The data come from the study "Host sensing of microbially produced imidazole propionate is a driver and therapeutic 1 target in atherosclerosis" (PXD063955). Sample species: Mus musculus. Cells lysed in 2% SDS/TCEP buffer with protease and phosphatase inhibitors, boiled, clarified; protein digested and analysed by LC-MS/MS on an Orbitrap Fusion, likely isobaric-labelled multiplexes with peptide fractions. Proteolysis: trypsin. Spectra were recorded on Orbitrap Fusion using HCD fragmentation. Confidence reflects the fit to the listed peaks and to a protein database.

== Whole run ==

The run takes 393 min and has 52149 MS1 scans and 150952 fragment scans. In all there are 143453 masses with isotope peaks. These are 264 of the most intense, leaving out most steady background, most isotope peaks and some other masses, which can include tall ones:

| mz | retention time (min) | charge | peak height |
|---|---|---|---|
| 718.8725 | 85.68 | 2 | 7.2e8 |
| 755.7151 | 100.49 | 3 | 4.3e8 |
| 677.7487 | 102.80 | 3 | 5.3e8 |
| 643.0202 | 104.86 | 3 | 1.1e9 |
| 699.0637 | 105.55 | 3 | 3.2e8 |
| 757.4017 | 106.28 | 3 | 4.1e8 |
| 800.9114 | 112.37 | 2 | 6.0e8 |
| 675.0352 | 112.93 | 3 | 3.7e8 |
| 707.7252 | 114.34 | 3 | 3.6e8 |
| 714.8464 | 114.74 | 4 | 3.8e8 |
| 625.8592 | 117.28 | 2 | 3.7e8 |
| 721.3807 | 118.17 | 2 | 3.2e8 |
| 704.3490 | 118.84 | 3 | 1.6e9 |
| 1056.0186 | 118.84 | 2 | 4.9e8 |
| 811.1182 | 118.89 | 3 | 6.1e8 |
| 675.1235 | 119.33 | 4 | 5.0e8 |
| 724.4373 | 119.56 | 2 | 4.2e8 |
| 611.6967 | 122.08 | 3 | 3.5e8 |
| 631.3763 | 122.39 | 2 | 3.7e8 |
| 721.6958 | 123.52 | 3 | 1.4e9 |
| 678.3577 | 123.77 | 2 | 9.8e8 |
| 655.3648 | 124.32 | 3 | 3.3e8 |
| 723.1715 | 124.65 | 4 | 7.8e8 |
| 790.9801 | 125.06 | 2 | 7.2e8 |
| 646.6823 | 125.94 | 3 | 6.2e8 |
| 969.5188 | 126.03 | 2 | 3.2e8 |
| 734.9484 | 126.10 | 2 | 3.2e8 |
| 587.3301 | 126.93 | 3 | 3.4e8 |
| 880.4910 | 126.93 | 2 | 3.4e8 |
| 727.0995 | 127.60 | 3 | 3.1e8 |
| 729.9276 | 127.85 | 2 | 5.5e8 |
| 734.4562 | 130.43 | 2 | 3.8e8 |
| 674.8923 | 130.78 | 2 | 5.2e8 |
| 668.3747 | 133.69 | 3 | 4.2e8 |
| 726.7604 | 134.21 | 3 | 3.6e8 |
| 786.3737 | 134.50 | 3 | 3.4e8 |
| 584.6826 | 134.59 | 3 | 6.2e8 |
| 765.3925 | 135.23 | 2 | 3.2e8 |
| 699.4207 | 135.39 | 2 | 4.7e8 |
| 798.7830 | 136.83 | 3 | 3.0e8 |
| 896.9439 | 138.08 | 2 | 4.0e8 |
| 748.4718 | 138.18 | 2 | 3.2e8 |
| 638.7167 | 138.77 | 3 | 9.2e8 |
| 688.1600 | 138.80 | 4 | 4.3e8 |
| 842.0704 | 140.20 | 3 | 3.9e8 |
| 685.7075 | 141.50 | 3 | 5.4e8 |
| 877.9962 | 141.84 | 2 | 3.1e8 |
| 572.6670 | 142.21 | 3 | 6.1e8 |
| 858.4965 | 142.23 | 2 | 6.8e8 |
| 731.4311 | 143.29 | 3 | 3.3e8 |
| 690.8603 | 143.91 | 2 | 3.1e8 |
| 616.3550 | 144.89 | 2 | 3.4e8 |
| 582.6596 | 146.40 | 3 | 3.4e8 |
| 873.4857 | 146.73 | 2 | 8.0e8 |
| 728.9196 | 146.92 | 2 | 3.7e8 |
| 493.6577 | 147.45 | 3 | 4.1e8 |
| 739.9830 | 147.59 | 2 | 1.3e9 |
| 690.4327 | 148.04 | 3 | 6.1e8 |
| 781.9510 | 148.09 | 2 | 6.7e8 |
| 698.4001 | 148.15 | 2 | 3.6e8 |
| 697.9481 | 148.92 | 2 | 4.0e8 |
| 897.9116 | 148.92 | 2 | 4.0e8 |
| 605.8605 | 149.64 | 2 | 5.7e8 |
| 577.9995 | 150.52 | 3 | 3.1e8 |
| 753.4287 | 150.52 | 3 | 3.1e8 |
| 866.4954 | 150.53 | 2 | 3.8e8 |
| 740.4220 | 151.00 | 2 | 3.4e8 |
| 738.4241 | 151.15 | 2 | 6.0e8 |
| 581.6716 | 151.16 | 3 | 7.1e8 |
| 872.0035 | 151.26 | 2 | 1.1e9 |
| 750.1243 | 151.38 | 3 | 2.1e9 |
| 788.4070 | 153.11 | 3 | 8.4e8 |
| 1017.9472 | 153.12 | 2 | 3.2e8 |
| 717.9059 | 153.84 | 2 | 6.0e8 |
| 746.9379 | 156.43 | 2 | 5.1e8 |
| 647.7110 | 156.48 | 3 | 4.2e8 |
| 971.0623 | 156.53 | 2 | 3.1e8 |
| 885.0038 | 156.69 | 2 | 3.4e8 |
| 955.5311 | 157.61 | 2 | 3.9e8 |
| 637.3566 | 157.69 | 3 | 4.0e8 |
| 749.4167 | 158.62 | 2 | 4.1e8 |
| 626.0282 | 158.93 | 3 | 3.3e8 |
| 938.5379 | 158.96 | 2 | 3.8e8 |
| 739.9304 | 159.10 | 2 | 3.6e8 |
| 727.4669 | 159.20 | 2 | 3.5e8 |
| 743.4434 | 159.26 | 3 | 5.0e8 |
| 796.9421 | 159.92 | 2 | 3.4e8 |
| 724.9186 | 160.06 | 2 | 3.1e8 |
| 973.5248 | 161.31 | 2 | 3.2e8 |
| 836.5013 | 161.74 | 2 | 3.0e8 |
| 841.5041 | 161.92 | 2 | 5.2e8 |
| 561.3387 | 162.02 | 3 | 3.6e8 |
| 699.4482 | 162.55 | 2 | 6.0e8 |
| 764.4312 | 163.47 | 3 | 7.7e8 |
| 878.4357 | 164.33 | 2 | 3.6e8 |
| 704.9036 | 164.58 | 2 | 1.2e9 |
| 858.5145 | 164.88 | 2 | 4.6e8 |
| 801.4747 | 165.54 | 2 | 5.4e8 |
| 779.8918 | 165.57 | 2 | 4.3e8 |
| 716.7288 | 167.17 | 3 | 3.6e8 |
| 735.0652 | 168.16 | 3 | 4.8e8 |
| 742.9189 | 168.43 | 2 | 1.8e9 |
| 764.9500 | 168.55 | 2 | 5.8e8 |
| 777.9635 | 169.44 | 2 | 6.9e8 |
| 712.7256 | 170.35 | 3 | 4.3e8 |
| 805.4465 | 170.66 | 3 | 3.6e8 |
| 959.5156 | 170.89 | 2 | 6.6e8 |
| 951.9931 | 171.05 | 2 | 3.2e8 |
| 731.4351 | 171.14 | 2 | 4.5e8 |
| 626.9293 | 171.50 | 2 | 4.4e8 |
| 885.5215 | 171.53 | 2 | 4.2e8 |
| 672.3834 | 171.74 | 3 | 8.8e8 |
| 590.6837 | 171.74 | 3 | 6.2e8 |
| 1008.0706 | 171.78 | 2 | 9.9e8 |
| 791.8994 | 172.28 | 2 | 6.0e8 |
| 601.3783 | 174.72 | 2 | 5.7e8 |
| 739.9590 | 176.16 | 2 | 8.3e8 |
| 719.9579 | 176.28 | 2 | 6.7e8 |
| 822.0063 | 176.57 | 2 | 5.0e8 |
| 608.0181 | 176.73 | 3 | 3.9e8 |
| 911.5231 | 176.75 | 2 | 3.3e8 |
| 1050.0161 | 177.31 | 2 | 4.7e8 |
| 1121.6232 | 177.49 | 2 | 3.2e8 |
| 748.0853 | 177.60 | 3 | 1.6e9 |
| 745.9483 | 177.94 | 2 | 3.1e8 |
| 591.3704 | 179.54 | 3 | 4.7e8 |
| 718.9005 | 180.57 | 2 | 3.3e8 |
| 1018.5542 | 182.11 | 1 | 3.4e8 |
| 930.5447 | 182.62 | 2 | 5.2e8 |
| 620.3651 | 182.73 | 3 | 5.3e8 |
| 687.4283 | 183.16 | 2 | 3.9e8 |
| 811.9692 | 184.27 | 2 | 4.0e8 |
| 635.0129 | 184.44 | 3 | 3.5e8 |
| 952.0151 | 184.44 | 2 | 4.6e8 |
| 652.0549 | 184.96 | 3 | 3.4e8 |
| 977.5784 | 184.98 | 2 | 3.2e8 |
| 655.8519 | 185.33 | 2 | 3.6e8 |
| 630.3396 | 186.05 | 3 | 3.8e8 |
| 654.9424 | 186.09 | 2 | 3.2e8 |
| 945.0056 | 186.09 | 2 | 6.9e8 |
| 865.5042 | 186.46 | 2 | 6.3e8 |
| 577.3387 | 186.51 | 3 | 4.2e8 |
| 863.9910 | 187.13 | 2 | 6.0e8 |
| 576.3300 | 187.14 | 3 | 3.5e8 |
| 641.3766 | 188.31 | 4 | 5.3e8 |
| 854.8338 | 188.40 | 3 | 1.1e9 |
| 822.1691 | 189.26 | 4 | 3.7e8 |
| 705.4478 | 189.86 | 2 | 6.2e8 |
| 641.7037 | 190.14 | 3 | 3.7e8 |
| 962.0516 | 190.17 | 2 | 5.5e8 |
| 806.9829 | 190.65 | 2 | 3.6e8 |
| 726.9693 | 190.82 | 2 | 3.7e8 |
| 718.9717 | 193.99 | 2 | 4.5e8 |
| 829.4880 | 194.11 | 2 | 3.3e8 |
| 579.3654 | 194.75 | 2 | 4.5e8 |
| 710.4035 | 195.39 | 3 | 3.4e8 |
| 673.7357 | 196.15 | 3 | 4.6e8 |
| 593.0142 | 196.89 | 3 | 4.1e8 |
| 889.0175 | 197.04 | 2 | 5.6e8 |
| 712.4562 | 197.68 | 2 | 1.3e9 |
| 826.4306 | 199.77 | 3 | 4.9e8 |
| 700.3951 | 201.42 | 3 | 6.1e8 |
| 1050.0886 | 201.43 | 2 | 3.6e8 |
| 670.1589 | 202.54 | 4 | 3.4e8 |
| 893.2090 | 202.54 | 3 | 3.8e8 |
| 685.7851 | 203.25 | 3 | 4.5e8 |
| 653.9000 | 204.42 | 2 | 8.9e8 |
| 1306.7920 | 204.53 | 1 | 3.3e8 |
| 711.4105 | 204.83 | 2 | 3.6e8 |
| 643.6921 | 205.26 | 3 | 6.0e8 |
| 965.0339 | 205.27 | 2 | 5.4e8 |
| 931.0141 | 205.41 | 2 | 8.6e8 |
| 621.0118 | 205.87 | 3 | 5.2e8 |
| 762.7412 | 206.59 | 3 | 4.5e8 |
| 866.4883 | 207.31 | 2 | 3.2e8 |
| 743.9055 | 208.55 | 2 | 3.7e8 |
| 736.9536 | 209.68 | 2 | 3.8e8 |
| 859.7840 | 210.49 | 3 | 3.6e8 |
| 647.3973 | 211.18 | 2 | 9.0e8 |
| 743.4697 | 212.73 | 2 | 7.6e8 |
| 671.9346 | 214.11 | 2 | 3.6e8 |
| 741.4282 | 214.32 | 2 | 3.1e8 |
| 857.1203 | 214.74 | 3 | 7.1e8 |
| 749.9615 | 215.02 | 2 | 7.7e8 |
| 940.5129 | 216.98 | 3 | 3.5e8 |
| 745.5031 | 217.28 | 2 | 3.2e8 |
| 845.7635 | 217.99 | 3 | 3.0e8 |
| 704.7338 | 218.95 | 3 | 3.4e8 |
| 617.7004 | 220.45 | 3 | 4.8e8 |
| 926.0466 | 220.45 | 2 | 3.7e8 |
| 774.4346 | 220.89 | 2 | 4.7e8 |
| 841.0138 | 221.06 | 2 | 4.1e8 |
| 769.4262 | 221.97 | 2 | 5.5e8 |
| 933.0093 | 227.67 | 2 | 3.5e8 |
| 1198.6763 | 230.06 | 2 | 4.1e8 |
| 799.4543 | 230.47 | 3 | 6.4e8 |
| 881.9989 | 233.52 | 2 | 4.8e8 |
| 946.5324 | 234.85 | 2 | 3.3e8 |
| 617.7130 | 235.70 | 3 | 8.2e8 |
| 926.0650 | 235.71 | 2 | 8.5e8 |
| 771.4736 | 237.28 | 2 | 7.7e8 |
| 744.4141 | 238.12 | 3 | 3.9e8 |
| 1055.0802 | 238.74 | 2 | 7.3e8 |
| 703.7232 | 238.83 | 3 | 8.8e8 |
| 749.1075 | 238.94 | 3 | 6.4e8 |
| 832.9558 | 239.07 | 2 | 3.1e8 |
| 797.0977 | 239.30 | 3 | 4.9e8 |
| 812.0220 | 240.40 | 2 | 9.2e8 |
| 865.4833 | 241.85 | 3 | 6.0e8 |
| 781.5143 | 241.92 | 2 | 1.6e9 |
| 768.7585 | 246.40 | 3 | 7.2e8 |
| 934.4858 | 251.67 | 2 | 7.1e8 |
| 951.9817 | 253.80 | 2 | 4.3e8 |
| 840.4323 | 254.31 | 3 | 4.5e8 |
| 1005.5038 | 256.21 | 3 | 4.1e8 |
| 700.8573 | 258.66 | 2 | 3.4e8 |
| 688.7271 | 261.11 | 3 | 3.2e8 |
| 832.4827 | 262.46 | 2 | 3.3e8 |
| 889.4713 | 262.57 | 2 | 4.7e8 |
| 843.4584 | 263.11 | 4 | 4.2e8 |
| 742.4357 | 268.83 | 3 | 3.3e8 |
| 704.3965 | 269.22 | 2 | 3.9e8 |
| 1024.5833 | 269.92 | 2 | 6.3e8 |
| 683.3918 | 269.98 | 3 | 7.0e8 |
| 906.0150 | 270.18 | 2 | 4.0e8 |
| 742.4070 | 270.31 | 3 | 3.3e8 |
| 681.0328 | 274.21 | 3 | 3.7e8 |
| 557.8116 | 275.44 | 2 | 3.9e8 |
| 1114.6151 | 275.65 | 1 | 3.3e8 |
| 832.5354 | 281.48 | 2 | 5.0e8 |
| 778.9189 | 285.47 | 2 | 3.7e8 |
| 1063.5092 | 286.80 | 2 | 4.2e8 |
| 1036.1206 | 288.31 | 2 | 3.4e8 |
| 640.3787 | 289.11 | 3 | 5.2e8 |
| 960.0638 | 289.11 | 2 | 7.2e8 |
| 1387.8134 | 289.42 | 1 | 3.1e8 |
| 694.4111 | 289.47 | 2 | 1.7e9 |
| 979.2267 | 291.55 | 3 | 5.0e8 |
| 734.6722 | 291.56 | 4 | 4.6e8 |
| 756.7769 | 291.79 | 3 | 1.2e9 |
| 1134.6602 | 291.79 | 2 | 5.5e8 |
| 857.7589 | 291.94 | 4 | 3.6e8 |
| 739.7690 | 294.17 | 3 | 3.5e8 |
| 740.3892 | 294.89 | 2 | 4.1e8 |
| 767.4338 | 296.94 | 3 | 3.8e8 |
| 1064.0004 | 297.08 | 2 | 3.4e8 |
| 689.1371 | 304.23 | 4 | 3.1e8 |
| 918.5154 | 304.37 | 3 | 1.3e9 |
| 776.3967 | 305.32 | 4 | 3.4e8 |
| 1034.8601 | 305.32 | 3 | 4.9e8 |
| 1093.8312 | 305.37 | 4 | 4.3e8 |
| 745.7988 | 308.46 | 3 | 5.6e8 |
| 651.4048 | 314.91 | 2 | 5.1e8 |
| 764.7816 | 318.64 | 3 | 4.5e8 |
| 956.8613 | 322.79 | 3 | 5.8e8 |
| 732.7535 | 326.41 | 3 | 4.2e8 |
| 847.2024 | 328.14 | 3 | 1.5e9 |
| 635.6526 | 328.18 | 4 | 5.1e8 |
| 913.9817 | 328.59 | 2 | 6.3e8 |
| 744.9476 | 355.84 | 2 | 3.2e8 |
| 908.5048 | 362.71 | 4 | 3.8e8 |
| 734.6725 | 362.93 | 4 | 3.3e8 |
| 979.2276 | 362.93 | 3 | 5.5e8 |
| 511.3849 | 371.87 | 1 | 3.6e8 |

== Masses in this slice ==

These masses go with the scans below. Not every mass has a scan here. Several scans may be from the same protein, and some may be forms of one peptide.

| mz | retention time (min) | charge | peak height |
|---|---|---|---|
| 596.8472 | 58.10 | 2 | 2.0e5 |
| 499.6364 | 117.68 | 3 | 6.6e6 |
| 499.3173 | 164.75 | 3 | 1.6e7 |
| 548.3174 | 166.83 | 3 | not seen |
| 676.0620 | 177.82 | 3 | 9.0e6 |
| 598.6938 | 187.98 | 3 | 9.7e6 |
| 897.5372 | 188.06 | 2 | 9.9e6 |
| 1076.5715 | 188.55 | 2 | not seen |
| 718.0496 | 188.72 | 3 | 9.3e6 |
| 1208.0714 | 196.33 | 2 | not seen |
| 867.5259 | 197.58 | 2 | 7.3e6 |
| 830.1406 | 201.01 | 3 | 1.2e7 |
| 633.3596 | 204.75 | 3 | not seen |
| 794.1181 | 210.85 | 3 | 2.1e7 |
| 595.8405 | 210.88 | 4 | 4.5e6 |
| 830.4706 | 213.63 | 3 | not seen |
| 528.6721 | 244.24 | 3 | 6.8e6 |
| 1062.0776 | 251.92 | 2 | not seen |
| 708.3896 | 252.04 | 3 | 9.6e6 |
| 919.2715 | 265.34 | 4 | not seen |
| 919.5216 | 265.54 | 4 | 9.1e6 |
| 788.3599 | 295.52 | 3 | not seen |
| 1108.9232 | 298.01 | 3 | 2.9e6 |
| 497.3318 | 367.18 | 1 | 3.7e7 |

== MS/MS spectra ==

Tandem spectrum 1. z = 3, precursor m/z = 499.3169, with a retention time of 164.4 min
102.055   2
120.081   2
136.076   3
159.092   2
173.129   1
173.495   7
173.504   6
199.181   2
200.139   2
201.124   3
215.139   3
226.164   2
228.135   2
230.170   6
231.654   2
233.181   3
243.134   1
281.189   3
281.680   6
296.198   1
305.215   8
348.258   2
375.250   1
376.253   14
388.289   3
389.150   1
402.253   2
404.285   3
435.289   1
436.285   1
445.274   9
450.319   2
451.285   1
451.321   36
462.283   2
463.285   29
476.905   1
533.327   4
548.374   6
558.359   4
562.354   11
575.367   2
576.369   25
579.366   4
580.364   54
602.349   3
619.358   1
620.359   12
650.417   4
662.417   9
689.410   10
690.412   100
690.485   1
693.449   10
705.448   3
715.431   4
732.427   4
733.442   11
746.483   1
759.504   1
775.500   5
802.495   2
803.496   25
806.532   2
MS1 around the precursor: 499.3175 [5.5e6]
Labelled peaks: y1 = 451.32, y1 2+ = 226.16, y2 = 580.36, y3 = 693.45, y4 = 806.53, b1 = 376.25, b2 = 463.29, b3 = 576.37, b4 = 690.41, b5 = 803.50, y2-H2O = 562.35, y2-H2O 2+ = 281.68, b2-H2O = 445.27, b3-H2O = 558.36, a1 = 348.26, a2 = 435.29, a3 = 548.37, a4 = 662.42, a5 = 775.50, int. SL-CO = 173.13, int. LN-CO = 200.14, int. SL = 201.12, int. IE-CO = 215.14, int. LN = 228.14, int. IE = 243.13, imm E = 102.06, tag ion = 305.22
Candidate sequences: {"(tmtpro)-ASLNLIEK(tmtpro)": "90%"}
Protein: Importin subunit alpha-1 (Kpna2, P52293)

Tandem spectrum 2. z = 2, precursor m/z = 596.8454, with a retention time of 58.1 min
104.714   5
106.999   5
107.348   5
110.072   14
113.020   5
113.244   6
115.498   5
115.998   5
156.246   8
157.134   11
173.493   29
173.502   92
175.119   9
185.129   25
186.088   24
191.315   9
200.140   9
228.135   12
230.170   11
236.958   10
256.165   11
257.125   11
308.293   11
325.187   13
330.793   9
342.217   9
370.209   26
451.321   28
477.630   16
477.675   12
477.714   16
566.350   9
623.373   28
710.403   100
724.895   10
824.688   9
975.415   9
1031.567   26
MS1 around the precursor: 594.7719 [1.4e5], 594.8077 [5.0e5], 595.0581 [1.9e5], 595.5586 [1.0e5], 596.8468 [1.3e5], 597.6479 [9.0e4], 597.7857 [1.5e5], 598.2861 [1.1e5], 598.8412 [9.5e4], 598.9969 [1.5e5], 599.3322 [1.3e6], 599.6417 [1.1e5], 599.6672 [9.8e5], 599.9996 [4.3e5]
Labelled peaks: y1 = 451.32, y2 = 566.35, y3 = 623.37, y4 = 710.40, b2 = 185.13, b3 = 256.17, b4 = 370.21, a2 = 157.13, a4 = 342.22, int. AAN = 257.13
Candidate sequences: {"LAANISGDK(tmtpro)": "99%"}
Protein: 60S ribosome subunit biogenesis protein NIP7 homolog (Nip7, Q9CXK8)

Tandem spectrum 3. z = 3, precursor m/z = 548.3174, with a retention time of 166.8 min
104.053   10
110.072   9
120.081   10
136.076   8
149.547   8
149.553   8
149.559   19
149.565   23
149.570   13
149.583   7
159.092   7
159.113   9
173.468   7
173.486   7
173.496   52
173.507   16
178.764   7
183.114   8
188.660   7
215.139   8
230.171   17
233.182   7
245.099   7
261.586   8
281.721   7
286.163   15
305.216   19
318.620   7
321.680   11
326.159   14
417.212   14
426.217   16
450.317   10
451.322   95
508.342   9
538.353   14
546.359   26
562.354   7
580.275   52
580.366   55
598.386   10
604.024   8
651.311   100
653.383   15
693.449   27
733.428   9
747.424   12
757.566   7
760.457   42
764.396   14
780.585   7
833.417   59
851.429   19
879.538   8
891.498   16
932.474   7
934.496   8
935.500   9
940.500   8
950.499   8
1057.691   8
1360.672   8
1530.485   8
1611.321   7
Labelled peaks: y1 = 451.32, y2 = 580.37, y3 = 693.45, b2 = 580.28, b3 = 651.31, b4 = 764.40, b5 = 851.43, b6 = 950.50, y2-H2O = 562.35, b5-H2O = 833.42, tag ion = 305.22
Candidate sequences: {"(tmtpro)-C(cam)DAISVLEK(tmtpro)": "99%"}
Protein: Cytoplasmic dynein 1 light intermediate chain 1 (Dync1li1, Q8R1Q8)

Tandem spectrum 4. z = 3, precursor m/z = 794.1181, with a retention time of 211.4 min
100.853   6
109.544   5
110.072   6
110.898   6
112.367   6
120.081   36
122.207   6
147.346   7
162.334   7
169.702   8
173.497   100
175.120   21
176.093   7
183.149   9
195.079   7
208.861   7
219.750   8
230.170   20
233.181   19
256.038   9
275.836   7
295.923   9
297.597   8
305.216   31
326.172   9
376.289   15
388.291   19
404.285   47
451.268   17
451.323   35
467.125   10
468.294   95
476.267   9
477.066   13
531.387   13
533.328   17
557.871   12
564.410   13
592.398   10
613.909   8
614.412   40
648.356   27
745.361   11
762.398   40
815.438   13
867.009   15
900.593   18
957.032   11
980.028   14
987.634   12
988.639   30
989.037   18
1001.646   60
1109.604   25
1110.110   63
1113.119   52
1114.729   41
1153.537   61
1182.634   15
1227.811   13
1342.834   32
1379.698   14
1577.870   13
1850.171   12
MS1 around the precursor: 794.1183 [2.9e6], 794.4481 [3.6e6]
Labelled peaks: y1 = 175.12, y4 = 468.29, y5 = 900.59, y6 = 1001.65, y7 = 1114.73, y7 2+ = 557.87, y8 = 1227.81, y8 2+ = 614.41, y9 = 1342.83, y12 2+ = 867.01, y14 2+ = 989.04, b1 = 404.29, b2 = 533.33, b3 = 648.36, b4 = 762.40, b7 = 1153.54, b9 = 1379.70, b11 2+ = 957.03, y4-NH3 = 451.27, y14-H2O 2+ = 980.03, a1 = 376.29, imm F = 120.08, tag ion = 305.22
Candidate sequences: {"(tmtpro)-VEDNFEDIITK(tmtpro)PPVR": "99%"}
Protein: Cytoplasmic dynein 1 light intermediate chain 1 (Dync1li1, Q8R1Q8)

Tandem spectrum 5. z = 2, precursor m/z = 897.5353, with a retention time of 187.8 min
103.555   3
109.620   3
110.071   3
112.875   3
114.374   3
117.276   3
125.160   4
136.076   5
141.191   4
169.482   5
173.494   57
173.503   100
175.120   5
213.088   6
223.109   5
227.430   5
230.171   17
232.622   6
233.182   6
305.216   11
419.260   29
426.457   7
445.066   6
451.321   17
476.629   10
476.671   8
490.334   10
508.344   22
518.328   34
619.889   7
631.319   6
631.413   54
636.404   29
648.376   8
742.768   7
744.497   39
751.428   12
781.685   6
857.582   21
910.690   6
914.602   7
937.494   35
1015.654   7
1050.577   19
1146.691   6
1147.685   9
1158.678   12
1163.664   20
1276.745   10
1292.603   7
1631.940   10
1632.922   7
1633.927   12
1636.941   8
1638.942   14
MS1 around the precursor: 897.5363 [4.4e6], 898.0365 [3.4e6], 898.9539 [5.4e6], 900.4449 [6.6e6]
Labelled peaks: y1 = 451.32, y2 = 508.34, y4 = 636.40, y5 = 751.43, y7 = 937.49, y8 = 1050.58, y9 = 1163.66, y10 = 1276.75, b1 = 419.26, b2 = 518.33, b3 = 631.41, b4 = 744.50, b5 = 857.58, b6 = 914.60, b8 = 1158.68, a2 = 490.33, tag ion = 305.22
Candidate sequences: {"(tmtpro)-NVLLLGEDGAGK(tmtpro)": "99%"}
Protein: Cytoplasmic dynein 1 light intermediate chain 1 (Dync1li1, Q8R1Q8)

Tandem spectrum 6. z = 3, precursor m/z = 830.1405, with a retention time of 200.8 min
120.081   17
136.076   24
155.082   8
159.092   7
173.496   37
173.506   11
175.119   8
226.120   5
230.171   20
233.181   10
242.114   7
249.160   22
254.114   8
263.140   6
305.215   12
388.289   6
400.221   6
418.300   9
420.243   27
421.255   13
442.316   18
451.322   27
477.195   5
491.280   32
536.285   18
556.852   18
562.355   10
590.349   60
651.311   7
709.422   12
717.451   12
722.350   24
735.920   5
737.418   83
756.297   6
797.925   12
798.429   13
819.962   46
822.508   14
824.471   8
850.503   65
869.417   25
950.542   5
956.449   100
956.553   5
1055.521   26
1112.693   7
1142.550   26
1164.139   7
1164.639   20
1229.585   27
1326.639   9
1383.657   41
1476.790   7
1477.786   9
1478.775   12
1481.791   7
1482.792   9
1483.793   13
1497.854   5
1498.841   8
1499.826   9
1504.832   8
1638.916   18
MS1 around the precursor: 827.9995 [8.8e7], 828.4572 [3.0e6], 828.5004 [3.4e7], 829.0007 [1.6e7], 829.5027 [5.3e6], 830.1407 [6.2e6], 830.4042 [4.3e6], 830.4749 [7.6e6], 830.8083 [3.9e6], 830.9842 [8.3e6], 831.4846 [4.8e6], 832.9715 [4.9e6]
Labelled peaks: y1 = 451.32, y2 2+ = 442.32, y4 = 1112.69, y4 2+ = 556.85, y7 2+ = 735.92, y9 = 1638.92, y9 2+ = 819.96, b1 = 420.24, b2 = 491.28, b3 = 590.35, b4 = 737.42, b5 = 850.50, a3 = 562.36, a4 = 709.42, a5 = 822.51, p-NH3 3+ = 824.47, int. PAG = 226.12, imm F = 120.08, imm W = 159.09, tag ion = 305.22
Candidate sequences: {"(tmtpro)-DAVFIPAGWDNDK(tmtpro)K(tmtpro)": "99%"}
Protein: Cytoplasmic dynein 1 light intermediate chain 1 (Dync1li1, Q8R1Q8)

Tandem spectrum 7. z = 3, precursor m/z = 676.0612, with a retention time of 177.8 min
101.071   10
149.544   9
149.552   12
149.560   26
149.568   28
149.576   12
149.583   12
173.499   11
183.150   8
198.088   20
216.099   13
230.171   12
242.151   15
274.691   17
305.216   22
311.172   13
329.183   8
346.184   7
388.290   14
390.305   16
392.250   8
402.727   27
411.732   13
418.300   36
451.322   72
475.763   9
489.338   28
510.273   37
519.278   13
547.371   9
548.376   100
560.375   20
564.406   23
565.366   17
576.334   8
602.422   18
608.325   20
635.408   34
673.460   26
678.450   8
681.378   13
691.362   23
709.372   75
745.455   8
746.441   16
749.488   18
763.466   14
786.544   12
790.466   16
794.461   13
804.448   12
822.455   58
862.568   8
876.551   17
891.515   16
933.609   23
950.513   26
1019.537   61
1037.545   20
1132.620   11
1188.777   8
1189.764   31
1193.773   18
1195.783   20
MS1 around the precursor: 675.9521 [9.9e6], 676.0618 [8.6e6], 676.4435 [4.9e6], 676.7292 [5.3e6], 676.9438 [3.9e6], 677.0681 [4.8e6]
Labelled peaks: y1 = 451.32, y2 = 548.38, y2 2+ = 274.69, y3 = 635.41, y4 = 763.47, y5 = 876.55, b1 = 392.25, b3 = 608.33, b4 = 709.37, b5 = 822.46, b6 = 950.51, b7 = 1037.55, y4-H2O = 745.46, y4-NH3 = 746.44, b4-H2O = 691.36, b5-H2O = 804.45, b7-H2O = 1019.54, b8-H2O = 1132.62, a4 = 681.38, a5 = 794.46, int. QS-H2O = 198.09, int. QS = 216.10, int. LQ = 242.15, int. LQS-H2O = 311.17, int. LQS = 329.18, imm Q = 101.07, tag ion = 305.22
Candidate sequences: {"(tmtpro)-SSETLQSIIQSPK(tmtpro)": "99%"}
Protein: Pyrin and HIN domain-containing protein 1 (Pyhin1, Q8BV49)
Another precursor seems to contribute: (tmtpro)-IALALNK(tmtpro) (2+, m/z 675.96): b2 = 489.34, y2 = 565.37, b3 = 602.42, b4 = 673.46, y3 = 678.45, y4 = 749.49, b5 = 786.54, y5 = 862.57, y6 = 933.61

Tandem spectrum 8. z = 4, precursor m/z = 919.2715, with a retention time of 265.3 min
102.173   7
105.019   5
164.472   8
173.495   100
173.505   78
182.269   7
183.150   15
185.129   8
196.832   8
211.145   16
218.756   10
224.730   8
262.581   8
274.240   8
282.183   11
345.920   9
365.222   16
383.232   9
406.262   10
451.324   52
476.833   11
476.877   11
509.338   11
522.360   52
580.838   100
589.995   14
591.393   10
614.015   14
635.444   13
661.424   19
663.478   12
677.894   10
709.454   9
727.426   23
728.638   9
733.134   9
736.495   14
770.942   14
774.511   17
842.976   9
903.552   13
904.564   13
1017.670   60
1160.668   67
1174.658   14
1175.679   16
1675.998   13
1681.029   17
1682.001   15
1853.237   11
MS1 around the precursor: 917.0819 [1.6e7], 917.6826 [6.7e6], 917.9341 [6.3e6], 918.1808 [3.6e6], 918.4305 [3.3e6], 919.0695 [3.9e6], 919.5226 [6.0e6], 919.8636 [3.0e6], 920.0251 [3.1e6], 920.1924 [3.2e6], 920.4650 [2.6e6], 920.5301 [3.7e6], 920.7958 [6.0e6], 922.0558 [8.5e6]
Labelled peaks: y1 = 451.32, y2 = 522.36, y3 = 635.44, y4 = 736.50, y7 = 1017.67, y7 2+ = 509.34, b8 = 1160.67, b8 2+ = 580.84, b10 2+ = 677.89, b11 2+ = 727.43, b12 2+ = 770.94, b14 2+ = 842.98, int. PL-CO = 183.15, int. AL = 185.13, int. PL = 211.15, int. PLA = 282.18, int. PLAT = 383.23
Candidate sequences: {"(tmtpro)-RPSSSILDPPVSSGTASSSAQALGVPLATIAK(tmtpro)": "90%"}
Protein: Pyrin and HIN domain-containing protein 1 (Pyhin1, Q8BV49)

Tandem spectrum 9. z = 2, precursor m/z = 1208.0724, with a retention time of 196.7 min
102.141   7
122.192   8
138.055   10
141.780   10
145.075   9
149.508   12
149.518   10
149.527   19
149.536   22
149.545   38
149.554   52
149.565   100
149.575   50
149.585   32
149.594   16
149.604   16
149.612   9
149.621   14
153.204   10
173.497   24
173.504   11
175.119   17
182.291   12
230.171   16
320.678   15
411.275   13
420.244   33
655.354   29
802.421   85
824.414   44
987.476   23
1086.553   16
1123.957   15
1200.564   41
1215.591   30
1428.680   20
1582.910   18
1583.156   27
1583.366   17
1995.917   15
Labelled peaks: y1 = 175.12, y6 = 655.35, y7 = 802.42, y11 = 1200.56, y13 = 1428.68, y17 = 1995.92, b1 = 420.24, b4 = 824.41, b5 = 987.48, b6 = 1086.55, b7 = 1215.59
Candidate sequences: {"(tmtpro)-DFQEYVEPGEDFPASPQR": "90%"}
Protein: Cytoplasmic dynein 1 light intermediate chain 1 (Dync1li1, Q8R1Q8)

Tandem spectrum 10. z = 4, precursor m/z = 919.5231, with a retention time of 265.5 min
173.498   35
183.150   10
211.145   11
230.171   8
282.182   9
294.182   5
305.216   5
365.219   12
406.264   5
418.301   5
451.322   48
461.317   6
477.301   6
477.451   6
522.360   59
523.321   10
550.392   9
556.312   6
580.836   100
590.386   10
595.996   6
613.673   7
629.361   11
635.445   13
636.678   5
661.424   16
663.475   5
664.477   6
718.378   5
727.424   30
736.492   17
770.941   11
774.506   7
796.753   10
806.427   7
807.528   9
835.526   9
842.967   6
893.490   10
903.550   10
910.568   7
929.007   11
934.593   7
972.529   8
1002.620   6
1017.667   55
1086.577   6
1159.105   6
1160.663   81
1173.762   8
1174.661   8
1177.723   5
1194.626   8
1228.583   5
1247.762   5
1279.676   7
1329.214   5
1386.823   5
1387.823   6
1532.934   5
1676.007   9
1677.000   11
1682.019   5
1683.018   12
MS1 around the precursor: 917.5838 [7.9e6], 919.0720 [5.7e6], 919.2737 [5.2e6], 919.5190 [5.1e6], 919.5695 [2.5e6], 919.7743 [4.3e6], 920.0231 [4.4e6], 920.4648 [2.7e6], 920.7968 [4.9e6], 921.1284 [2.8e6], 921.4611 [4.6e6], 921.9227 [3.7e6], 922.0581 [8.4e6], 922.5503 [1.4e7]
Labelled peaks: y1 = 451.32, y2 = 522.36, y3 = 635.45, y4 = 736.49, y5 = 807.53, y7 = 1017.67, y9 = 1173.76, b1 = 461.32, b7 2+ = 523.32, b8 = 1160.66, b8 2+ = 580.84, b9 2+ = 629.36, b11 2+ = 727.42, b12 2+ = 770.94, b14 2+ = 842.97, b15 2+ = 893.49, b16 2+ = 929.01, b17 2+ = 972.53, b21 2+ = 1159.11, b22 2+ = 1194.63, b24 2+ = 1279.68, b25 2+ = 1329.21, int. PL-CO = 183.15, int. PL = 211.15, int. PLA = 282.18, int. PPV = 294.18, tag ion = 305.22
Candidate sequences: {"(tmtpro)-RPSSSILDPPVSSGTASSSAQALGVPLATIAK(tmtpro) selected as M+1": "99%"}
Protein: Pyrin and HIN domain-containing protein 1 (Pyhin1, Q8BV49)

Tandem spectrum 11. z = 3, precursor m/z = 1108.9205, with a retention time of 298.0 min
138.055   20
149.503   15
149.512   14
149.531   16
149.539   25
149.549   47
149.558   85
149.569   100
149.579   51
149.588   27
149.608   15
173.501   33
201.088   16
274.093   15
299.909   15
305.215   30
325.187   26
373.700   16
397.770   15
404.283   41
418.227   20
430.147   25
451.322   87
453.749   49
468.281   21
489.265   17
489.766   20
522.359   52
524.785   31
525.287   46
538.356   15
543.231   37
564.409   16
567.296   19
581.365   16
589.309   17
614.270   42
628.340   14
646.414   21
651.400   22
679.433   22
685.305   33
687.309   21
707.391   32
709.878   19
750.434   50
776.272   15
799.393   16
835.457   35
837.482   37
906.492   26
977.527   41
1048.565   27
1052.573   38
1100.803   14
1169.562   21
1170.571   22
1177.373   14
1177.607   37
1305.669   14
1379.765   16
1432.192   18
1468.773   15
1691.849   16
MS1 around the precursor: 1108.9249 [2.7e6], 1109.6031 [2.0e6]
Labelled peaks: y1 = 451.32, y2 = 522.36, y3 = 651.40, y4 = 837.48, y6 = 1052.57, b1 = 404.28, b4 = 707.39, b5 = 835.46, b6 = 906.49, b7 = 977.53, b8 = 1048.57, b9 = 1177.61, b10 = 1305.67, tag ion = 305.22
Candidate sequences: {"(tmtpro)-VSTDQAAAEQLTLAQAELQSQWEAK(tmtpro)": "99%"}
Protein: FK506-binding protein 15 (Fkbp15, Q6P9Q6)

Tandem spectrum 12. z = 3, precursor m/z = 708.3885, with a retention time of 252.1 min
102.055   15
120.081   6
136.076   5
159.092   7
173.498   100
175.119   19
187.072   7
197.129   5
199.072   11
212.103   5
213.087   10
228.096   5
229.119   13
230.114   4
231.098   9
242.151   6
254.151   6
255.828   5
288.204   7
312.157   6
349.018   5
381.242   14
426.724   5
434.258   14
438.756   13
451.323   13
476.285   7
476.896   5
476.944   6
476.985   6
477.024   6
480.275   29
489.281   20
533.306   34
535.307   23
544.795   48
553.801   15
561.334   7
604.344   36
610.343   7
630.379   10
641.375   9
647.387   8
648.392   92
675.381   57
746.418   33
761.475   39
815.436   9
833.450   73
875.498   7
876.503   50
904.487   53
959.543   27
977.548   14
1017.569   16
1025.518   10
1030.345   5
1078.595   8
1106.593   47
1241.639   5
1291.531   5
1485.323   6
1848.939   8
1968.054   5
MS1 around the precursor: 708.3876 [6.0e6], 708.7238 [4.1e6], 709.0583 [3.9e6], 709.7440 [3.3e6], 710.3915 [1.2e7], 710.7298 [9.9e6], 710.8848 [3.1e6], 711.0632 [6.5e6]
Labelled peaks: y1 = 175.12, y2 = 288.20, y4 = 476.29, y5 = 533.31, y6 = 604.34, y7 = 675.38, y8 = 746.42, y9 = 833.45, y10 = 904.49, y11 = 1017.57, b1 = 434.26, b2 = 535.31, b3 = 648.39, b4 = 761.48, b5 = 876.50, b6 = 977.55, b7 = 1106.59, y9-H2O = 815.44, b3-H2O = 630.38, b6-H2O = 959.54, a7 = 1078.60, int. ASA-H2O = 212.10, int. TE-H2O = 213.09, int. LD = 229.12, int. ASA = 230.11, int. TE = 231.10, imm E = 102.06
Candidate sequences: {"(tmtpro)-ETLLDTELASAAAGTSLR": "99%"}
Protein: FK506-binding protein 15 (Fkbp15, Q6P9Q6)

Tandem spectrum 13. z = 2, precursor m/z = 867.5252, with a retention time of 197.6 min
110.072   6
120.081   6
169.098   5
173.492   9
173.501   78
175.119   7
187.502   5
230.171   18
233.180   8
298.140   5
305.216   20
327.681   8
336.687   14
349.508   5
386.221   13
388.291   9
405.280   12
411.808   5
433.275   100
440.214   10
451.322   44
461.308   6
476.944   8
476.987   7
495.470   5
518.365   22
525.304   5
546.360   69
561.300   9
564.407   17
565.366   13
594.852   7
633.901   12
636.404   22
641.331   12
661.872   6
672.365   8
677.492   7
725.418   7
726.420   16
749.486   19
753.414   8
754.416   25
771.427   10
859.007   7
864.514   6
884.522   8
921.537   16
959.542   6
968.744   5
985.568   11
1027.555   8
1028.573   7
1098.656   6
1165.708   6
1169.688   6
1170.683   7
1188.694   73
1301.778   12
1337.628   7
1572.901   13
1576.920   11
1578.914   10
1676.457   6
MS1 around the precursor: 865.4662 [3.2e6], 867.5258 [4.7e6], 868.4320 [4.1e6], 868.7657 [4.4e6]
Labelled peaks: y1 = 451.32, y2 = 565.37, y3 = 636.40, y4 = 749.49, y5 = 864.51, y6 = 921.54, y9 = 1188.69, y9 2+ = 594.85, y10 = 1301.78, b1 = 433.28, b2 = 546.36, b7 = 985.57, b8 = 1098.66, b9 = 1169.69, y9-H2O = 1170.68, a1 = 405.28, a2 = 518.37, p-NH3 2+ = 859.01, int. PGLGD = 440.21, tag ion = 305.22
Candidate sequences: {"(tmtpro)-QIPGLGDIANK(tmtpro)": "99%"}
Protein: Pyrin and HIN domain-containing protein 1 (Pyhin1, Q8BV49) (or a close relative)

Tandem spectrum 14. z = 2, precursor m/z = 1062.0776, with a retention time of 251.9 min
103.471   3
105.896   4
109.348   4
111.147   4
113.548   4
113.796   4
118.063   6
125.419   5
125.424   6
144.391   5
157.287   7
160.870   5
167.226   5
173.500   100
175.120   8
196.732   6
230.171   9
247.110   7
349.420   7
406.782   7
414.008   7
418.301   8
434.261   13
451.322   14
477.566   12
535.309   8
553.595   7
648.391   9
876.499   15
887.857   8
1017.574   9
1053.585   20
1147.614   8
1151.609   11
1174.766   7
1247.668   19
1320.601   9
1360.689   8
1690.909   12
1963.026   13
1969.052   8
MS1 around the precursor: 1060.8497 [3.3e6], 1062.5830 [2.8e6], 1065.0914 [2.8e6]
Same neutral mass as scan 12, at another charge and at about the same time. The peaks in common include scan 12's b1, b2, b3, b5, y1 and y11.
Labelled peaks: y1 = 175.12, y11 = 1017.57, y13 = 1247.67, b1 = 434.26, b2 = 535.31, b3 = 648.39, b5 = 876.50
Candidate sequences: {"(tmtpro)-ETLLDTELASAAAGTSLR": "90%"}
Protein: FK506-binding protein 15 (Fkbp15, Q6P9Q6)

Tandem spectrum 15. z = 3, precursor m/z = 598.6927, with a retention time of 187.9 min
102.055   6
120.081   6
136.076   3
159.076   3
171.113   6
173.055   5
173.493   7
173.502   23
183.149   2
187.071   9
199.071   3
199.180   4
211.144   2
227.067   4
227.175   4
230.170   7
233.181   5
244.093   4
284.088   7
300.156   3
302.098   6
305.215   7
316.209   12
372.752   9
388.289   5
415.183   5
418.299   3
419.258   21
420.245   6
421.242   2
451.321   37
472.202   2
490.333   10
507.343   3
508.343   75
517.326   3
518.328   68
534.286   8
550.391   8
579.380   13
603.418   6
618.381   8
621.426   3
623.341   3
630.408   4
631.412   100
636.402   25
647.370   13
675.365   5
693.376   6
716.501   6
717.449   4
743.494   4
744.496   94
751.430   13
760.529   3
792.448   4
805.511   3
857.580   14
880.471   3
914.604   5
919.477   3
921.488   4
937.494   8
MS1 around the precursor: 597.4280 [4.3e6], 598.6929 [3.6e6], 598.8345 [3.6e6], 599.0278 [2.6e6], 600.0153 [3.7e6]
The same neutral mass as scan 5, in a different charge state and at about the same time. Shared peaks include scan 5's b4, b5, b6, y1, y2, y4, y5 and y7.
Labelled peaks: y1 = 451.32, y2 = 508.34, y3 = 579.38, y4 = 636.40, y5 = 751.43, y6 = 880.47, y7 = 937.49, b1 = 419.26, b2 = 518.33, b3 = 631.41, b4 = 744.50, b5 = 857.58, b6 = 914.60, y7-H2O = 919.48, a2 = 490.33, a3 = 603.42, a4 = 716.50, int. GE-CO = 159.08, int. LG = 171.11, int. DG = 173.06, int. GE = 187.07, int. LL-CO = 199.18, int. LL = 227.18, int. DGA = 244.09, int. GED-H2O = 284.09, int. LGE = 300.16, int. GED = 302.10, int. LGED = 415.18, imm E = 102.06, tag ion = 305.22
Candidate sequences: {"(tmtpro)-NVLLLGEDGAGK(tmtpro)": "99%"}
Protein: Cytoplasmic dynein 1 light intermediate chain 1 (Dync1li1, Q8R1Q8)

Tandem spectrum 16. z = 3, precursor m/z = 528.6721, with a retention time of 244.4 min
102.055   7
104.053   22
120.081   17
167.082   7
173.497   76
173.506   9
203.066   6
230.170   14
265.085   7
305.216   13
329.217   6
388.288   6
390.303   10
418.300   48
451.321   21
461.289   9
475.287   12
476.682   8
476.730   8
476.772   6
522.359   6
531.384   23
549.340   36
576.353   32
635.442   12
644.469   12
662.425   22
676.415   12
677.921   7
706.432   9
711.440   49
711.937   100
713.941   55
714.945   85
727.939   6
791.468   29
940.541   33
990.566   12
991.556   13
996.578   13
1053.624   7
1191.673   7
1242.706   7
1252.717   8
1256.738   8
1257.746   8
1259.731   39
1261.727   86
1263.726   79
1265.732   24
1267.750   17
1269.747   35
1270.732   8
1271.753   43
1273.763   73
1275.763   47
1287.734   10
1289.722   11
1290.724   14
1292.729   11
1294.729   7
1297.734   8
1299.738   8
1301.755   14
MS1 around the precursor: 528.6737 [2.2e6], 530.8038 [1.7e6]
Labelled peaks: no assignments
Candidate sequences: no reliable match

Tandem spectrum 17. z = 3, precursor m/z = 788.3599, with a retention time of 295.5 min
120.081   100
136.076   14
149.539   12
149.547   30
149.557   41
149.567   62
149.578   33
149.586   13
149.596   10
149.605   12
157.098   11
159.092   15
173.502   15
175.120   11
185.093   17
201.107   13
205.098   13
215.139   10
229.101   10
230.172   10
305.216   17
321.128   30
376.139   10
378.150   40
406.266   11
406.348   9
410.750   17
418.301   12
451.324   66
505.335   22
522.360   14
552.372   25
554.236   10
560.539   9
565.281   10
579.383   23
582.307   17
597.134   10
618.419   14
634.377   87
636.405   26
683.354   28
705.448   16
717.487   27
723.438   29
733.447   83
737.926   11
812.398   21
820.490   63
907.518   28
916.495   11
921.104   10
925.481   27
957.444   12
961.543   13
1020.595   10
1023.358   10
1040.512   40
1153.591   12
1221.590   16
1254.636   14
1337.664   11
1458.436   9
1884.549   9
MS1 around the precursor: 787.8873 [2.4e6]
Labelled peaks: y1 = 451.32, y2 = 522.36, y3 = 579.38, y4 = 636.41, y5 = 723.44, y6 = 820.49, y6 2+ = 410.75, y7 = 907.52, b2 = 321.13, b3 = 378.15, y2-NH3 = 505.34, imm F = 120.08, tag ion = 305.22
Candidate sequences: {"(ac)-MFGAGDEDDTDFLSPSGGAK(tmtpro)": "99%"}
Protein: FK506-binding protein 15 (Fkbp15, Q6P9Q6)

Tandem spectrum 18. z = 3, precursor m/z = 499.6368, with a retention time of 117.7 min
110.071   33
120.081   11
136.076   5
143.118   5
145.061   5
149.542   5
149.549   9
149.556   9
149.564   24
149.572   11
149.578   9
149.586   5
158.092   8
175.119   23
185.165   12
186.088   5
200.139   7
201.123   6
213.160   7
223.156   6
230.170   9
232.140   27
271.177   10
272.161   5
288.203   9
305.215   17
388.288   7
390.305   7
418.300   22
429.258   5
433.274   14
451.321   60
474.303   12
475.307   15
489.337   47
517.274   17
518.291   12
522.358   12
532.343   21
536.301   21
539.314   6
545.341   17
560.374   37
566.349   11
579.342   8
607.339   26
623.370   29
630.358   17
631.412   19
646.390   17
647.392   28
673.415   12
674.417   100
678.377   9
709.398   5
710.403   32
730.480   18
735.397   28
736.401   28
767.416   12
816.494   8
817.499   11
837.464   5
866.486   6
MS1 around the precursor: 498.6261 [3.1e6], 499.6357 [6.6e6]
Relative to scan 2, the neutral mass is about 304.21 Da heavier. Shared peaks include scan 2's y1, y2, y3 and y4. Shifted by that mass: scan 2's b2 to 489.34, b3 to 560.37, b4 to 674.42.
Labelled peaks: y1 = 451.32, y2 = 566.35, y3 = 623.37, y4 = 710.40, b1 = 418.30, b2 = 489.34, b3 = 560.37, b4 = 674.42, a1 = 390.31, tag ion = 305.22
Candidate sequences: {"(tmtpro)-LAANISGDK(tmtpro)": "99%"}
Protein: 60S ribosome subunit biogenesis protein NIP7 homolog (Nip7, Q9CXK8)

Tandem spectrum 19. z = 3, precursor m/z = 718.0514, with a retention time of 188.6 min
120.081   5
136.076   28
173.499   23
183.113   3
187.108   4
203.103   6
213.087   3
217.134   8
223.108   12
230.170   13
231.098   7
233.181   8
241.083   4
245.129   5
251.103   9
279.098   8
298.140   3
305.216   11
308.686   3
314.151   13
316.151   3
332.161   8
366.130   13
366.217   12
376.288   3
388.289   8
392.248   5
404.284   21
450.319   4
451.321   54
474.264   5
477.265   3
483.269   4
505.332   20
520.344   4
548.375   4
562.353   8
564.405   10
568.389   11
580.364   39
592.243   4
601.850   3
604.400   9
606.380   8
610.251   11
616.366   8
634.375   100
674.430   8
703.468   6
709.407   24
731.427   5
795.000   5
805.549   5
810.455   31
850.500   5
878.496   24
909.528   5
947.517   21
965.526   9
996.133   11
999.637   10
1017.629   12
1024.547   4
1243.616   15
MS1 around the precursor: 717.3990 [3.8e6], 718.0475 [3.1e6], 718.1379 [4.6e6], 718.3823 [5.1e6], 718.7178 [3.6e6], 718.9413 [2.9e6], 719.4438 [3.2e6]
Labelled peaks: y1 = 451.32, y2 = 580.36, y3 = 709.41, y4 = 810.46, y5 = 909.53, y6 = 1024.55, b1 = 404.28, b2 = 505.33, b3 = 634.38, b4 = 731.43, b5 = 878.50, b6 = 965.53, b8 = 1243.62, y2-H2O = 562.35, b3-H2O = 616.37, b6-H2O = 947.52, a1 = 376.29, a3 = 606.38, a5 = 850.50, int. TE-CO = 203.10, int. TE-H2O = 213.09, int. PF-CO = 217.13, int. SY-CO = 223.11, int. TE = 231.10, int. PF = 245.13, int. SY = 251.10, int. YD = 279.10, int. DVT-H2O = 298.14, int. PFS-H2O = 314.15, int. DVT = 316.15, int. PFS = 332.16, int. SYD = 366.13, int. PFSYD = 610.25, imm F = 120.08, imm Y = 136.08, tag ion = 305.22
Candidate sequences: {"(tmtpro)-VTEPFSYDVTEEK(tmtpro)": "99%"}
Protein: Pyrin and HIN domain-containing protein 1 (Pyhin1, Q8BV49)

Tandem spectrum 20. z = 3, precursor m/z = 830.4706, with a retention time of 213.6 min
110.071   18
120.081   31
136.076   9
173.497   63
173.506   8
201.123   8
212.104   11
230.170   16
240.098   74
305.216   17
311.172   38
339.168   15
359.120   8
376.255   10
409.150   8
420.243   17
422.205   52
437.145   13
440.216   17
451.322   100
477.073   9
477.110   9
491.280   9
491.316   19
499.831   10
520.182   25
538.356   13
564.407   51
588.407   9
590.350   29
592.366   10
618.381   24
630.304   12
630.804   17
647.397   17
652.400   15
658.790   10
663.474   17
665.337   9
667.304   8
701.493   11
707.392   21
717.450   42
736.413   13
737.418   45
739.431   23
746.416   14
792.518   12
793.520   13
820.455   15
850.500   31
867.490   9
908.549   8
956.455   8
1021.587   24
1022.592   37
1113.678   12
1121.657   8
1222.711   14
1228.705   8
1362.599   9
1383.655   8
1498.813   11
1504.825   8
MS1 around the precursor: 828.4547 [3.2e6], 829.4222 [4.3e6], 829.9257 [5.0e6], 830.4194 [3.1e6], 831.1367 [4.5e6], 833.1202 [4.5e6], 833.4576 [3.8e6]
Against scan 6, the neutral mass is about 0.99 Da heavier. Shared peaks include that scan's b1, b2, b3, b4, b5 and y1. Shifted by that mass, divided by the ion's charge: that scan's y4 to 1113.68, y7 2+ to 736.41, y9 2+ to 820.46.
Labelled peaks: y1 = 451.32, y3 2+ = 499.83, y4 = 1113.68, y5 = 1228.71, y7 2+ = 736.41, y9 2+ = 820.46, b1 = 420.24, b2 = 491.28, b3 = 590.35, b4 = 737.42, b5 = 850.50, y3-NH3 2+ = 491.32, imm F = 120.08, tag ion = 305.22
Candidate sequences: {"(tmtpro)-DAVFIPAGWDN(deam)DK(tmtpro)K(tmtpro)": "99%"}
Protein: Cytoplasmic dynein 1 light intermediate chain 1 (Dync1li1, Q8R1Q8)

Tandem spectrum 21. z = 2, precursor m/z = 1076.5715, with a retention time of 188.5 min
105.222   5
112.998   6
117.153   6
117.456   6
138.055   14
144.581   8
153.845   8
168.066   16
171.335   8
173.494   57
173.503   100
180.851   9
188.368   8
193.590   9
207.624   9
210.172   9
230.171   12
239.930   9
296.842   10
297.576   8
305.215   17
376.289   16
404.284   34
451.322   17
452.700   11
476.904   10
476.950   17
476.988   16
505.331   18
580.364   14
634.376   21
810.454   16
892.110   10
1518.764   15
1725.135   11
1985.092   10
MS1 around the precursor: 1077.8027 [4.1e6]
Same neutral mass as scan 19, at another charge and at about the same time. Recurring here: that scan's b1, b2, b3, y1, y2 and y4.
Labelled peaks: y1 = 451.32, y2 = 580.36, y4 = 810.45, y10 = 1518.76, b1 = 404.28, b2 = 505.33, b3 = 634.38, a1 = 376.29, tag ion = 305.22
Candidate sequences: {"(tmtpro)-VTEPFSYDVTEEK(tmtpro)": "99%"}
Protein: Pyrin and HIN domain-containing protein 1 (Pyhin1, Q8BV49)

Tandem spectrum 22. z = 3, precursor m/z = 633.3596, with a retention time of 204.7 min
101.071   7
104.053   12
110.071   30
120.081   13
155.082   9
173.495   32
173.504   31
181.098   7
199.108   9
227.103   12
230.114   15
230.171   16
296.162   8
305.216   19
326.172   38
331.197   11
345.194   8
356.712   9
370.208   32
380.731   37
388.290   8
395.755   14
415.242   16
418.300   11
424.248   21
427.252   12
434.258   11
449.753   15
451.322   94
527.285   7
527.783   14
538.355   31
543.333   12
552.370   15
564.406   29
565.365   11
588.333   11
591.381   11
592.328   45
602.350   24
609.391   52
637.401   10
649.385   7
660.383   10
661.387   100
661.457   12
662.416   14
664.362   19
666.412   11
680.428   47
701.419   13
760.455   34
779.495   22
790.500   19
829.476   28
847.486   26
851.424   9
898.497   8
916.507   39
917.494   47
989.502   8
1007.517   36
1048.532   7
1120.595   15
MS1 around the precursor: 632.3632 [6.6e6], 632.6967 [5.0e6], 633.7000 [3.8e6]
Labelled peaks: y1 = 451.32, y2 = 538.36, y3 = 666.41, y4 = 779.50, b3 = 592.33, b6 = 917.49, b7 = 1048.53, y3-NH3 = 649.39, int. PLD = 326.17, imm Q = 101.07, imm M = 104.05, tag ion = 305.22
Candidate sequences: {"(tmtpro)-GETPLDMALQSK(tmtpro)": "98%"}
Protein: Palmitoyltransferase ZDHHC13 (Zdhhc13, Q9CWU2)
Another precursor seems to contribute: (tmtpro)-LGGEVSC(cam)LVAGTK(tmtpro) (3+, m/z 633.70): y2 = 552.37, y3 = 609.39, b4 = 661.39, y4 = 680.43, b5 = 760.46, b6 = 847.49, b7 = 1007.52, b8 = 1120.60

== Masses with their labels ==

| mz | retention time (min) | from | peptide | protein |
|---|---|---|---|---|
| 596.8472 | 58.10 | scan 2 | LAANISGDK(tmtpro) | Nip7 |
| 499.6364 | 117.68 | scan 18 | (tmtpro)-LAANISGDK(tmtpro) | Nip7 |
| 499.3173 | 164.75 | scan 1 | (tmtpro)-ASLNLIEK(tmtpro) | Kpna2 |
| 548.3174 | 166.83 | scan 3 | (tmtpro)-C(cam)DAISVLEK(tmtpro) | Dync1li1 |
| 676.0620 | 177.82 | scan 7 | (tmtpro)-SSETLQSIIQSPK(tmtpro) | Pyhin1 |
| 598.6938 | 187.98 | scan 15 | (tmtpro)-NVLLLGEDGAGK(tmtpro) | Dync1li1 |
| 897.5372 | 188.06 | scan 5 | (tmtpro)-NVLLLGEDGAGK(tmtpro) | Dync1li1 |
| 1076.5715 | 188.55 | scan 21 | (tmtpro)-VTEPFSYDVTEEK(tmtpro) | Pyhin1 |
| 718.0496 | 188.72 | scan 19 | (tmtpro)-VTEPFSYDVTEEK(tmtpro) | Pyhin1 |
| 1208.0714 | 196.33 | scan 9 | (tmtpro)-DFQEYVEPGEDFPASPQR | Dync1li1 |
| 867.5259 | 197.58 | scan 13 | (tmtpro)-QIPGLGDIANK(tmtpro) | Pyhin1 (or a close relative) |
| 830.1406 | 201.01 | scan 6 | (tmtpro)-DAVFIPAGWDNDK(tmtpro)K(tmtpro) | Dync1li1 |
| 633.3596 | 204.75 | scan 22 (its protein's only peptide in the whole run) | (tmtpro)-GETPLDMALQSK(tmtpro) | Zdhhc13 (rests on one peptide) |
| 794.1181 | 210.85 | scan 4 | (tmtpro)-VEDNFEDIITK(tmtpro)PPVR | Dync1li1 |
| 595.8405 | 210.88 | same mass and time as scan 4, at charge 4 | (tmtpro)-VEDNFEDIITK(tmtpro)PPVR | Dync1li1 |
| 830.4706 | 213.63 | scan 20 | (tmtpro)-DAVFIPAGWDN(deam)DK(tmtpro)K(tmtpro) | Dync1li1 |
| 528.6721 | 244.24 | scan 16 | unknown | - |
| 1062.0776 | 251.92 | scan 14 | (tmtpro)-ETLLDTELASAAAGTSLR | Fkbp15 |
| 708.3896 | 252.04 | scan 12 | (tmtpro)-ETLLDTELASAAAGTSLR | Fkbp15 |
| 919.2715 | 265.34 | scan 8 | (tmtpro)-RPSSSILDPPVSSGTASSSAQALGVPLATIAK(tmtpro) | Pyhin1 |
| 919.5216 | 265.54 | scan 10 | (tmtpro)-RPSSSILDPPVSSGTASSSAQALGVPLATIAK(tmtpro) selected as M+1 | Pyhin1 |
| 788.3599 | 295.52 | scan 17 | (ac)-MFGAGDEDDTDFLSPSGGAK(tmtpro) | Fkbp15 |
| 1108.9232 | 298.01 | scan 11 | (tmtpro)-VSTDQAAAEQLTLAQAELQSQWEAK(tmtpro) | Fkbp15 |
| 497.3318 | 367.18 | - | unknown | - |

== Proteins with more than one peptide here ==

- Scans 3, 4, 5, 6, 9, 15 and 20: 5 peptides of Cytoplasmic dynein 1 light intermediate chain 1 (Dync1li1, Q8R1Q8). These scans cover residues 69-80, 193-210, 247-255, 319-332 and 345-359 of its 523 residues.
- Scans 7, 8, 10, 13, 19 and 21: 4 peptides of Pyrin and HIN domain-containing protein 1 (Pyhin1, Q8BV49). These scans cover residues 70-80, 166-178, 182-213 and 242-254 of its 420 residues. 1 of the peptides could also come from a close relative.
- Scans 11, 12, 14 and 17: 3 peptides of FK506-binding protein 15 (Fkbp15, Q6P9Q6). These scans cover residues 1-20, 782-806 and 1131-1148 of its 1216 residues.